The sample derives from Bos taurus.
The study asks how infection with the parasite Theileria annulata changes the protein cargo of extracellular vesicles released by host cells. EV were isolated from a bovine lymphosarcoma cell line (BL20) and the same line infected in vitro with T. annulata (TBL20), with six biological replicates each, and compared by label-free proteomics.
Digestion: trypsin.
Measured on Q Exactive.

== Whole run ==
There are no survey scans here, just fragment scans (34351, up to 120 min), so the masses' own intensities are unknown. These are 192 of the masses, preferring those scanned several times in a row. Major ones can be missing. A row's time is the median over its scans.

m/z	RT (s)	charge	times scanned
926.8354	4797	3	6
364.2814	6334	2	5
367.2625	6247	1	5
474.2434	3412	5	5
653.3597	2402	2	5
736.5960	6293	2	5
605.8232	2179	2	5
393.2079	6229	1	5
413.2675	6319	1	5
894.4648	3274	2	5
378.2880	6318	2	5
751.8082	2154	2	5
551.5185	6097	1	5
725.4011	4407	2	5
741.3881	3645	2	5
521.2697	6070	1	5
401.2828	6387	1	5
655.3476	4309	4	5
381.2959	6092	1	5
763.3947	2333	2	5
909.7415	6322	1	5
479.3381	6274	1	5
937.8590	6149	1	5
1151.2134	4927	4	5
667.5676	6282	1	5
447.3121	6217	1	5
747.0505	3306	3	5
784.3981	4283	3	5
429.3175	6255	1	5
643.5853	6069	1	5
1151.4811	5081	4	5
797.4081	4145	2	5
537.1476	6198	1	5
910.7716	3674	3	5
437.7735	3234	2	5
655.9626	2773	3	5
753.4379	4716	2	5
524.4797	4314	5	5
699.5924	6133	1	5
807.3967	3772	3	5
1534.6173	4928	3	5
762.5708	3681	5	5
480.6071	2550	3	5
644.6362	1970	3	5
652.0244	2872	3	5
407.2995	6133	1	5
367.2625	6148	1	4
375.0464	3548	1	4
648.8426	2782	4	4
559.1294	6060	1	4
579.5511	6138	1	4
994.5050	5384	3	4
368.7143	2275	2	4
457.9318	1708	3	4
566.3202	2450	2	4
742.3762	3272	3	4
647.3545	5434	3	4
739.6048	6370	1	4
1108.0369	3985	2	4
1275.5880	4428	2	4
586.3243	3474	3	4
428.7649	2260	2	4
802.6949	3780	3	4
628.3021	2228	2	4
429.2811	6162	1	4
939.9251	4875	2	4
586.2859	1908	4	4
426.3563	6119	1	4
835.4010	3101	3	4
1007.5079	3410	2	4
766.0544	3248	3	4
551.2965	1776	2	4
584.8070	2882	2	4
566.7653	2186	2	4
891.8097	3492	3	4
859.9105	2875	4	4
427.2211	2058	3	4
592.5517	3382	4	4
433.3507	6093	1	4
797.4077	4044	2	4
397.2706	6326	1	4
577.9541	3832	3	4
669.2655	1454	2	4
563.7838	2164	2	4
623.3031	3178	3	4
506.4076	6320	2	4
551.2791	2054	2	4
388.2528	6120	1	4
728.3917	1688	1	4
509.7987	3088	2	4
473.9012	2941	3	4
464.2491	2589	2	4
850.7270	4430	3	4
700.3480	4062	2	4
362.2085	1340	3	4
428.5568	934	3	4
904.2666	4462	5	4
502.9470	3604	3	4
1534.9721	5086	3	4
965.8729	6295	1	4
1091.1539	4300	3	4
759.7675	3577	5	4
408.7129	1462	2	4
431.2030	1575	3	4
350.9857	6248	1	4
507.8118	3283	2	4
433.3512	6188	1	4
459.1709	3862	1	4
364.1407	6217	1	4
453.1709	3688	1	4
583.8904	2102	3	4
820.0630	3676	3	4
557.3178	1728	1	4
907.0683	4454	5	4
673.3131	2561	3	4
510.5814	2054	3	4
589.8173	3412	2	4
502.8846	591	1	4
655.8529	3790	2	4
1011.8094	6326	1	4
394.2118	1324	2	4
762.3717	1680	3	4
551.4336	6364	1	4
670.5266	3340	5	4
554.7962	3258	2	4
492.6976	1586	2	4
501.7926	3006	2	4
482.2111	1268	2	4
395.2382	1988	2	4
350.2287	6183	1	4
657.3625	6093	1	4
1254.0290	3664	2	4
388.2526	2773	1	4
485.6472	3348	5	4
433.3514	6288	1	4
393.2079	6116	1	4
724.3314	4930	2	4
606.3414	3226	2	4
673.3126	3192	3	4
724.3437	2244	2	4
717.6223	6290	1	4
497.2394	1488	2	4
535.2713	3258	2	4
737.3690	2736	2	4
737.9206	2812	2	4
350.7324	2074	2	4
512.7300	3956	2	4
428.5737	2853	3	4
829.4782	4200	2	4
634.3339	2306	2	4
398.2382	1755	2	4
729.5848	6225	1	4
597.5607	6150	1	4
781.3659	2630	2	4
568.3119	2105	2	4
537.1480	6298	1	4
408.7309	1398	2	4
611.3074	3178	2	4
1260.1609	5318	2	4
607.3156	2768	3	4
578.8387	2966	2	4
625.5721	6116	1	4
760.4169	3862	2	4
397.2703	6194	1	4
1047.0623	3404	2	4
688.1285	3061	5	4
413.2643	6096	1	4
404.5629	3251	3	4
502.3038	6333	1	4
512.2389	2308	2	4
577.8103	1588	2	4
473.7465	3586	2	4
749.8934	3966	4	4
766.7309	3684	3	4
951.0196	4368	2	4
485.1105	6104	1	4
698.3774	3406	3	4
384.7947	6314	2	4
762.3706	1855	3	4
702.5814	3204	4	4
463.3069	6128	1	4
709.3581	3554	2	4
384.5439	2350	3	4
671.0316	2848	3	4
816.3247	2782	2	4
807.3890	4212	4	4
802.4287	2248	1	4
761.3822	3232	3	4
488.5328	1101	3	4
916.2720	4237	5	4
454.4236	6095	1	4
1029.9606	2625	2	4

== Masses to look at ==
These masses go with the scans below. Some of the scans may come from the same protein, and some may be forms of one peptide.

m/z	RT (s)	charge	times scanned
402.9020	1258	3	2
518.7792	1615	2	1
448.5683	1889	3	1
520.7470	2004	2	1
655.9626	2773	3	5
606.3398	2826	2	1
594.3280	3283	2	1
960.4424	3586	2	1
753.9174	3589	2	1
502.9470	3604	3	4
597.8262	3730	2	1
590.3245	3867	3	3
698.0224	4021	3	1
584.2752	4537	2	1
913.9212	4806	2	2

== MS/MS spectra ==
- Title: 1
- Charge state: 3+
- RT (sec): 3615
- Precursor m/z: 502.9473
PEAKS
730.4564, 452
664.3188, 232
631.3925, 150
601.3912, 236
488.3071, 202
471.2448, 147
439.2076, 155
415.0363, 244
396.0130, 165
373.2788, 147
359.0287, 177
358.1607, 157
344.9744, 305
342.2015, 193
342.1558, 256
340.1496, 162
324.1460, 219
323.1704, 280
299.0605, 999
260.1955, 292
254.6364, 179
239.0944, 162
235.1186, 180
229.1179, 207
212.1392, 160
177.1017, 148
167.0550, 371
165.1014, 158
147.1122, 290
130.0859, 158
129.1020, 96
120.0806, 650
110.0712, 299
Interpreted peaks:
147.11: y1+
260.20: y2+
373.28: y3+
488.31: y4+
601.39: y5+
342.16: b3+
439.21: b4+
664.32: b6+
129.10: y1-H2O+
130.09: y1-NH3+
324.15: b3-H2O+
177.10: a2+
323.17: internal PPQ
340.15: internal EID-H2O
342.20: internal IDL
358.16: internal EID
471.24: internal IEID
110.07: immonium H
120.08: immonium F
Match: GFHPPQIEIDLLK 99%

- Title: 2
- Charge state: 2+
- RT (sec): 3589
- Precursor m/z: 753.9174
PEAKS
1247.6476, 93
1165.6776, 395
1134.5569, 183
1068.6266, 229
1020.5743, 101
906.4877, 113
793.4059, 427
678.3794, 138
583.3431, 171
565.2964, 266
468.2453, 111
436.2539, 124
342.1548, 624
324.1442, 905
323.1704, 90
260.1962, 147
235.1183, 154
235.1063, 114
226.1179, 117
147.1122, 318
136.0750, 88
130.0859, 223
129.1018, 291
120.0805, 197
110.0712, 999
Same neutral mass as scan 1, in a different charge state and at about the same time. The peaks in common include scan 1's b3+, y1+ and y2+.
Interpreted peaks:
147.11: y1+
260.20: y2+
1068.63: y9+
1165.68: y10+
583.34: y10++
342.15: b3+
1134.56: b10+
1247.65: b11+
129.10: y1-H2O+
130.09: y1-NH3+
324.14: b3-H2O+
226.12: internal PQ
235.12: internal HP
323.17: internal PPQ
436.25: internal PPQI
468.25: internal PQIE
565.30: internal PPQIE
678.38: internal PPQIEI
110.07: immonium H
120.08: immonium F
Match: GFHPPQIEIDLLK 90%

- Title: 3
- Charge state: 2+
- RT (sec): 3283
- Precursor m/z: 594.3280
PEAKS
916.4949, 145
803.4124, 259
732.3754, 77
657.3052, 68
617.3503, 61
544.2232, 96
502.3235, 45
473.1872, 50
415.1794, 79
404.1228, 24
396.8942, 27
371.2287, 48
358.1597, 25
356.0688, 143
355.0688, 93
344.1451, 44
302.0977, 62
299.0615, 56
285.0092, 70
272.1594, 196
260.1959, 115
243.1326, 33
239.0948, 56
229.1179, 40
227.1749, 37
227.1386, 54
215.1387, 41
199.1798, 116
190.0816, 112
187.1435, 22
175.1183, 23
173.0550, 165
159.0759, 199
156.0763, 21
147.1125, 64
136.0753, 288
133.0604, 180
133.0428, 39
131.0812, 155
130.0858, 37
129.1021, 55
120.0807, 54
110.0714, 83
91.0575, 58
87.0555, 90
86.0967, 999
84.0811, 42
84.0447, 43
Interpreted peaks:
147.11: y1+
260.20: y2+
502.32: y4+
617.35: y5+
732.38: y6+
803.41: y7+
916.49: y8+
159.08: b2+
272.16: b3+
129.10: y1-H2O+
130.09: y1-NH3+
371.23: y3-H2O+
131.08: a2+
199.18: internal LL-CO
215.14: internal LE-CO
227.17: internal LL
229.12: internal DL
243.13: internal LE
302.10: internal ADD
344.15: internal DDL
358.16: internal DLE
415.18: internal LADD
473.19: internal DDLE
84.04: immonium E-H2O
84.08: immonium K-NH3
86.10: immonium L/I
Match: SALLADDLEIK 99%

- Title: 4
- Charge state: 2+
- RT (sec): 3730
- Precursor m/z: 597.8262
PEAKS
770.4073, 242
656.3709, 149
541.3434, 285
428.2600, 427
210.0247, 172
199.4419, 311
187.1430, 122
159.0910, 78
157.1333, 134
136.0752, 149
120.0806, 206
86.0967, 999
Interpreted peaks:
428.26: y4+
541.34: y5+
656.37: y6+
770.41: y7+
86.10: immonium L/I
Match: [Gln->pyro-Glu]-QVTINDLPVGR 90%

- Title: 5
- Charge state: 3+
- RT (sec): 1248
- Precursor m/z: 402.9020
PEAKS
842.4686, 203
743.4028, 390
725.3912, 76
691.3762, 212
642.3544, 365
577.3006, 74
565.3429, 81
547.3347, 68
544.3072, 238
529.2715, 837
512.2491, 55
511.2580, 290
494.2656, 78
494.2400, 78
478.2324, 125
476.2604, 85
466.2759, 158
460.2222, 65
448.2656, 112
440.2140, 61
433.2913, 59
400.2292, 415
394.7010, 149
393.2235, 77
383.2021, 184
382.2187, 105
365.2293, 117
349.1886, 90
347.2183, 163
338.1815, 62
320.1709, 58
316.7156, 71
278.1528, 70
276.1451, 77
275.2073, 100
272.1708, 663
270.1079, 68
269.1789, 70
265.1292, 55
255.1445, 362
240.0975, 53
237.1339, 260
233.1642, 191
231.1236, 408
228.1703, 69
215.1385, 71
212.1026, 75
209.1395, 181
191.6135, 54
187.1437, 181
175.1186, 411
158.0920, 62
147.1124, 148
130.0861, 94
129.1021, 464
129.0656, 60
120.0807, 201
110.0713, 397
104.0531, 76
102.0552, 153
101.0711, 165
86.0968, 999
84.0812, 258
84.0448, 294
Interpreted peaks:
175.12: y1+
272.17: y2+
400.23: y3+
529.27: y4+
642.35: y5+
743.40: y6+
842.47: y7+
228.17: b2+
365.23: b3+
565.34: b5+
158.09: y1-NH3+
255.14: y2-NH3+
382.22: y3-H2O+
383.20: y3-NH3+
511.26: y4-H2O+
512.25: y4-NH3+
725.39: y6-H2O+
347.22: b3-H2O+
547.33: b5-H2O+
187.14: internal TL-CO
209.14: internal HV-CO
215.14: internal TL
237.13: internal HV
320.17: internal HVT-H2O
338.18: internal HVT
466.28: internal KHVT
84.04: immonium E-H2O
84.08: immonium K-NH3
86.10: immonium L/I
101.07: immonium Q
102.06: immonium E
110.07: immonium H
Match: VKHVTLEQPR 99%

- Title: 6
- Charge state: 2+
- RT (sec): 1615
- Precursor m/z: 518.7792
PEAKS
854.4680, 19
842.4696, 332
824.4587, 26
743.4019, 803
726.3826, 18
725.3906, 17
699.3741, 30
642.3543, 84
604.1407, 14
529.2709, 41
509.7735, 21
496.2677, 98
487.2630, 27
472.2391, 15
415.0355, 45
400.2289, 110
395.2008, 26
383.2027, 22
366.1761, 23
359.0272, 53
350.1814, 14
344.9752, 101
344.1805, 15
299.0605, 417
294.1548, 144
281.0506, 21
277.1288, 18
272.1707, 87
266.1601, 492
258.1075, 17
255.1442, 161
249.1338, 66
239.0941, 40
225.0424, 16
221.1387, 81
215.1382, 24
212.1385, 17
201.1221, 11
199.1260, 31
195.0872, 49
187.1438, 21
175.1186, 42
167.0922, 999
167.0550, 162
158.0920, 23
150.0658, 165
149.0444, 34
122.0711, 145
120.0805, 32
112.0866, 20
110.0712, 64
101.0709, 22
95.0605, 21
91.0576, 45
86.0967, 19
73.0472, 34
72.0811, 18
Relative to scan 5, this peptide measures about 170.14 Da lighter. Shared peaks include scan 5's y1+, y2+, y3+, y4+, y5+, y6+ and y7+. Moved by the same mass: that scan's b5+ to 395.20 (b3+ here).
Interpreted peaks:
175.12: y1+
272.17: y2+
400.23: y3+
529.27: y4+
642.35: y5+
743.40: y6+
842.47: y7+
294.15: b2+
395.20: b3+
158.09: y1-NH3+
255.14: y2-NH3+
725.39: y6-H2O+
726.38: y6-NH3+
824.46: y7-H2O+
167.09: a1+
266.16: a2+
509.77: parent-H2O++
187.14: internal TL-CO
201.12: internal VT
215.14: internal TL
258.11: internal EQ
344.18: internal TLE
472.24: internal TLEQ
72.08: immonium V
86.10: immonium L/I
101.07: immonium Q
110.07: immonium H
112.09: immonium R-NH3
Match: H[Carbamidomethyl]VTLEQPR 60% or [Carbamidomethyl]-HVTLEQPR 30%

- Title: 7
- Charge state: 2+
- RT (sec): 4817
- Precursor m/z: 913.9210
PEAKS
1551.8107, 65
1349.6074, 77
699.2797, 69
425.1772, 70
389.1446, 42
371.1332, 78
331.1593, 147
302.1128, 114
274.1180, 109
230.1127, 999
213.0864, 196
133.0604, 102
Interpreted peaks:
133.06: y1+
230.11: y2+
331.16: y3+
302.11: b2+
389.14: b3+
699.28: b5+
1349.61: b11+
213.09: y2-NH3+
371.13: b3-H2O+
274.12: a2+
425.18: internal SHAE
Match: DWSFYLLSHAEFTPN 99%

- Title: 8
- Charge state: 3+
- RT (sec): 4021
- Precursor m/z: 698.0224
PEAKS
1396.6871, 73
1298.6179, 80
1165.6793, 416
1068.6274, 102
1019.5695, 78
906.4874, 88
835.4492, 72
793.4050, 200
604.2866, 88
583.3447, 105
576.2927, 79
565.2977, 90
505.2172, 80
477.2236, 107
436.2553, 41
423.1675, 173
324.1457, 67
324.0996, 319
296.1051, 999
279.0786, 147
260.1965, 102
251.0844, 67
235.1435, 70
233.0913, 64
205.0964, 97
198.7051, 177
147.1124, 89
Compared with scan 2, the neutral mass is about 585.23 Da heavier. Shared peaks include that scan's y1+, y2+, y9+, y10+ and y10++.
Interpreted peaks:
147.11: y1+
260.20: y2+
1068.63: y9+
1165.68: y10+
583.34: y10++
835.45: y14++
324.10: b2+
423.17: b3+
296.11: a2+
205.10: internal GF
436.26: internal PPQI
505.22: internal YGFH
565.30: internal PPQIE
Match: C[Carbamidomethyl]YVYGFHPPQIEIDLLK 90%

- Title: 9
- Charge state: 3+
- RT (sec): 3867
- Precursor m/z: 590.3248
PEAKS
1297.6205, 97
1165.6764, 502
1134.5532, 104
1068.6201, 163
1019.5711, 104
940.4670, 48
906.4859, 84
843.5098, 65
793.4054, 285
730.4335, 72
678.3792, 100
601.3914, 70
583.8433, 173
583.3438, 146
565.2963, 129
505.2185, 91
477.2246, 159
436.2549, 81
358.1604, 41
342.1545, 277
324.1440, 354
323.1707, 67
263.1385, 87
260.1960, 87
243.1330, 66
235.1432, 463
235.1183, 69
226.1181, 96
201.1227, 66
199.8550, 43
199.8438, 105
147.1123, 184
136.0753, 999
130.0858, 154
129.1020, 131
Compared with scan 2, the neutral mass is about 262.13 Da heavier. Recurring here: that scan's y1+, y2+, y9+, y10+ and y10++.
Interpreted peaks:
147.11: y1+
260.20: y2+
601.39: y5+
730.43: y6+
843.51: y7+
1068.62: y9+
1165.68: y10+
583.34: y10++
263.14: b2+
129.10: y1-H2O+
130.09: y1-NH3+
235.14: a2+
226.12: internal PQ
235.12: internal HP
243.13: internal IE
323.17: internal PPQ
342.15: internal GFH
358.16: internal EID
436.25: internal PPQI
505.22: internal YGFH
565.30: internal PPQIE
678.38: internal PPQIEI
136.08: immonium Y
583.84: y10++ M+1
Match: VYGFHPPQIEIDLLK 99%

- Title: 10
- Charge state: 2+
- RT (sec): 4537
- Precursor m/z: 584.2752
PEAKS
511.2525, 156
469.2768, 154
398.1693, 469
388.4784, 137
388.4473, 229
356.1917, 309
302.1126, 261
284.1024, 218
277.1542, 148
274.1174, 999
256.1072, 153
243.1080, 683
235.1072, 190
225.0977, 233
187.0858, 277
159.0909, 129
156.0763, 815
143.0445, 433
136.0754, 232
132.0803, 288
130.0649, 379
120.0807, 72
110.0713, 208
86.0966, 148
Interpreted peaks:
156.08: y1+
243.11: y2+
356.19: y3+
469.28: y4+
302.11: b2+
225.10: y2-H2O+
284.10: b2-H2O+
274.12: a2+
235.11: internal SF
277.15: internal YL
398.17: internal SFY
511.25: internal SFYL
86.10: immonium L/I
110.07: immonium H
120.08: immonium F
136.08: immonium Y
159.09: immonium W
Match: DWSFYLLSH 99%

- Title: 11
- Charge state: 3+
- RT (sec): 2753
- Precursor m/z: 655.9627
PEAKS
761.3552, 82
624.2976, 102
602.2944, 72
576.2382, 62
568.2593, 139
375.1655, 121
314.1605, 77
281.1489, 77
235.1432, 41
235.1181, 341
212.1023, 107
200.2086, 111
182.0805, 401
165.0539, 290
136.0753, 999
Interpreted peaks:
182.08: y1+
281.15: y2+
235.12: b2+
576.24: b5+
761.36: b7+
568.26: b10++
314.16: b3-H2O+
212.10: internal PN
375.17: internal PNY
602.29: internal PNYLN
624.30: internal PPEDGK
136.08: immonium Y
Match: HPPEDGKPNYLNC[Carbamidomethyl]YVY 90%

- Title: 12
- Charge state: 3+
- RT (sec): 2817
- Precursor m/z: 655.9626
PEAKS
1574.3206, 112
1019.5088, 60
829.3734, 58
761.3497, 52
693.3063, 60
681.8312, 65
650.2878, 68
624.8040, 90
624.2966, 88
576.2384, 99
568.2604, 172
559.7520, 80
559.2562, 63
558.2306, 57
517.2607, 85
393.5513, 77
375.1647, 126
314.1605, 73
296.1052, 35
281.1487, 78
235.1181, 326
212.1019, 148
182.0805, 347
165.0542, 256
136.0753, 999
The same precursor as scan 11. Recurring here: scan 11's b2+, b5+, b7+, b10++, y1+ and y2+.
Interpreted peaks:
182.08: y1+
281.15: y2+
235.12: b2+
576.24: b5+
761.35: b7+
568.26: b10++
624.80: b11++
314.16: b3-H2O+
558.23: b5-H2O+
559.26: b10-H2O++
559.75: b10-NH3++
650.29: parent-NH3+++
212.10: internal PN
375.16: internal PNY
624.30: internal PPEDGK
136.08: immonium Y
Match: HPPEDGKPNYLNC[Carbamidomethyl]YVY 99%

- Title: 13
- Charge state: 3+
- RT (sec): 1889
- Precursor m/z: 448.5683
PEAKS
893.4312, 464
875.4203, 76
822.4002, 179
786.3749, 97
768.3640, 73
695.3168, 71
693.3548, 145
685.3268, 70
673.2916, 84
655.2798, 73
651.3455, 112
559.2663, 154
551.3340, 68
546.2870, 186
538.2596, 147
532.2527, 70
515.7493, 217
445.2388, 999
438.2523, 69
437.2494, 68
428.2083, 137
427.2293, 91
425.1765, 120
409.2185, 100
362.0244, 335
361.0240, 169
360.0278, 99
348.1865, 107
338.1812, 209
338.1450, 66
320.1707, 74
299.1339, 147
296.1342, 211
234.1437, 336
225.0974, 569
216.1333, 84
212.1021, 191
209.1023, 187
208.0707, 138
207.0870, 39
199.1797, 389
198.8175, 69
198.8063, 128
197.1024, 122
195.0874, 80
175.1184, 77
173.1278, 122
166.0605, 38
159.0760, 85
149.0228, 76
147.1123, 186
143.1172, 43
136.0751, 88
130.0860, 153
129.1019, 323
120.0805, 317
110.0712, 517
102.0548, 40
Interpreted peaks:
147.11: y1+
234.14: y2+
348.19: y3+
445.24: y4+
546.29: y5+
693.35: y6+
822.40: y7+
893.43: y8+
515.75: y9++
559.27: y10++
651.35: b6+
129.10: y1-H2O+
130.09: y1-NH3+
216.13: y2-H2O+
427.23: y4-H2O+
428.21: y4-NH3+
875.42: y8-H2O+
199.18: a2+
197.10: internal SH-CO
207.09: internal SH-H2O
209.10: internal HA
212.10: internal PN
225.10: internal SH
296.13: internal SHA
299.13: internal PNS
320.17: internal LSH-H2O
338.15: internal HAE
338.18: internal LSH
409.22: internal LSHA
425.18: internal SHAE
102.05: immonium E
110.07: immonium H
120.08: immonium F
Match: LLSHAEFTPNSK 99%

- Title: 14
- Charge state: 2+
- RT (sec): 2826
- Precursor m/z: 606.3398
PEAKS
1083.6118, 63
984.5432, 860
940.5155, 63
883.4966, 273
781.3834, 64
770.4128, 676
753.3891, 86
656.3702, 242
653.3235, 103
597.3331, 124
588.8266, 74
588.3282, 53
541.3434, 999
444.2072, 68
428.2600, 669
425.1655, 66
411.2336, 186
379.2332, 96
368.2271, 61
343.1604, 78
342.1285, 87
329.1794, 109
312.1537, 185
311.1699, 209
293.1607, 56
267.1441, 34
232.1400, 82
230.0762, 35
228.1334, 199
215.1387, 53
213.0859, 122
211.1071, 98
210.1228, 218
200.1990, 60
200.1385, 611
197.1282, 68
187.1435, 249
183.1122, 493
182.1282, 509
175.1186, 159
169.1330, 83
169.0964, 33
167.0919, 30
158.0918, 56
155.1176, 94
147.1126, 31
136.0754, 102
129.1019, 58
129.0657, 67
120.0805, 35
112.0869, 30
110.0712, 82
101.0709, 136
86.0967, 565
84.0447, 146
Relative to scan 4, this peptide measures about 17.03 Da heavier. The peaks in common include scan 4's y4+, y5+, y6+ and y7+.
Interpreted peaks:
175.12: y1+
232.14: y2+
428.26: y4+
541.34: y5+
656.37: y6+
770.41: y7+
883.50: y8+
984.54: y9+
1083.61: y10+
228.13: b2+
329.18: b3+
158.09: y1-NH3+
411.23: y4-NH3+
753.39: y7-NH3+
210.12: b2-H2O+
211.11: b2-NH3+
311.17: b3-H2O+
312.15: b3-NH3+
653.32: b6-H2O+
101.07: a1+
200.14: a2+
597.33: parent-H2O++
169.13: internal PV-CO
187.14: internal TI-CO
197.13: internal PV
215.14: internal TI
230.08: internal ND
343.16: internal IND
444.21: internal TIND
84.04: immonium Q-NH3
86.10: immonium L/I
112.09: immonium R-NH3
Match: QVTINDLPVGR 99%

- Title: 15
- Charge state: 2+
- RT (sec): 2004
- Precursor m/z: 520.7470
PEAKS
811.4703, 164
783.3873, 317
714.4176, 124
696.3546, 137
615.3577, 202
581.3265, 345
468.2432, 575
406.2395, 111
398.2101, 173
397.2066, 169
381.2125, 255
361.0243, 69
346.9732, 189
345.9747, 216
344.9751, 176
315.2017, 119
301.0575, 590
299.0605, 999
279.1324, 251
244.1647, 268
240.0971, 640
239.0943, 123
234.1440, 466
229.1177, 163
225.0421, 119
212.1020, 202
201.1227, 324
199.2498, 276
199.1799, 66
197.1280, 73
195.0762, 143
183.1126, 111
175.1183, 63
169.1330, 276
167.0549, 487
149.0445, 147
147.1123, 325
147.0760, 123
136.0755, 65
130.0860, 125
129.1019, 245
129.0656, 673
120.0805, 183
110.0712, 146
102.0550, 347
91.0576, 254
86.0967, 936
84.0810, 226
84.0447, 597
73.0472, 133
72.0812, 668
Interpreted peaks:
147.11: y1+
234.14: y2+
381.21: y3+
468.24: y4+
581.33: y5+
696.35: y6+
783.39: y7+
129.10: y1-H2O+
130.09: y1-NH3+
240.10: b2-H2O+
102.06: a1+
84.04: immonium E-H2O
84.08: immonium K-NH3
86.10: immonium L/I
120.08: immonium F
Match: EQSDLSFSK 99%

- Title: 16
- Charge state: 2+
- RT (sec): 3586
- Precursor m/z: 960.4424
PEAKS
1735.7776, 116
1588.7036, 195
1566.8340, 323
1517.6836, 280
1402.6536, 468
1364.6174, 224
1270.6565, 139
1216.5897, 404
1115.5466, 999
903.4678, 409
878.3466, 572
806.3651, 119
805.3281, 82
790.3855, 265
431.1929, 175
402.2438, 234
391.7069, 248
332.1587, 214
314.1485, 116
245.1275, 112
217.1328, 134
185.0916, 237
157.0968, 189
Interpreted peaks:
402.24: y3+
790.39: y6+
903.47: y7+
1115.55: y9+
1216.59: y10+
1402.65: y12+
1517.68: y13+
1588.70: y14+
1735.78: y15+
185.09: b2+
332.16: b3+
805.33: b8+
314.15: b3-H2O+
157.10: a2+
217.13: internal PF-CO
245.13: internal PF
431.19: internal PFAD
Match: SPFADGETPDIC[Carbamidomethyl]LDNIR 99%

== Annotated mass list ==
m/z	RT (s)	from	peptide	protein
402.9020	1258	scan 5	VKHVTLEQPR	B2M
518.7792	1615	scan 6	H[Carbamidomethyl]VTLEQPR (site uncertain)	B2M
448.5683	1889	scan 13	LLSHAEFTPNSK	B2M
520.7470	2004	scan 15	EQSDLSFSK	B2M
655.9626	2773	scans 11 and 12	HPPEDGKPNYLNC[Carbamidomethyl]YVY	B2M
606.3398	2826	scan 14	QVTINDLPVGR	PRDX2
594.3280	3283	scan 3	SALLADDLEIK	EVI2B
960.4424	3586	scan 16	SPFADGETPDIC[Carbamidomethyl]LDNIR	EVI2B
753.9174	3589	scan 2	GFHPPQIEIDLLK	B2M
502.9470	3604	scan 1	GFHPPQIEIDLLK	B2M
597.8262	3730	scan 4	[Gln->pyro-Glu]-QVTINDLPVGR	PRDX2
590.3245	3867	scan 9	VYGFHPPQIEIDLLK	B2M
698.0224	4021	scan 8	C[Carbamidomethyl]YVYGFHPPQIEIDLLK	B2M
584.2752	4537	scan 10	DWSFYLLSH	B2M
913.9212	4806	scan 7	DWSFYLLSHAEFTPN	B2M

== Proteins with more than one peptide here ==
- Scans 1, 2, 5, 6, 7, 8, 9, 10, 11, 12, 13 and 15: 10 peptides of Beta-2-microglobulin (B2M, P01888). These scans cover residues 33-61, 69-94 and 101-110 of its 118 residues.
- Scans 3 and 16: 2 peptides of EVI2B protein (EVI2B, A5PKF3). These scans cover residues 249-265 and 287-297 of its 456 residues.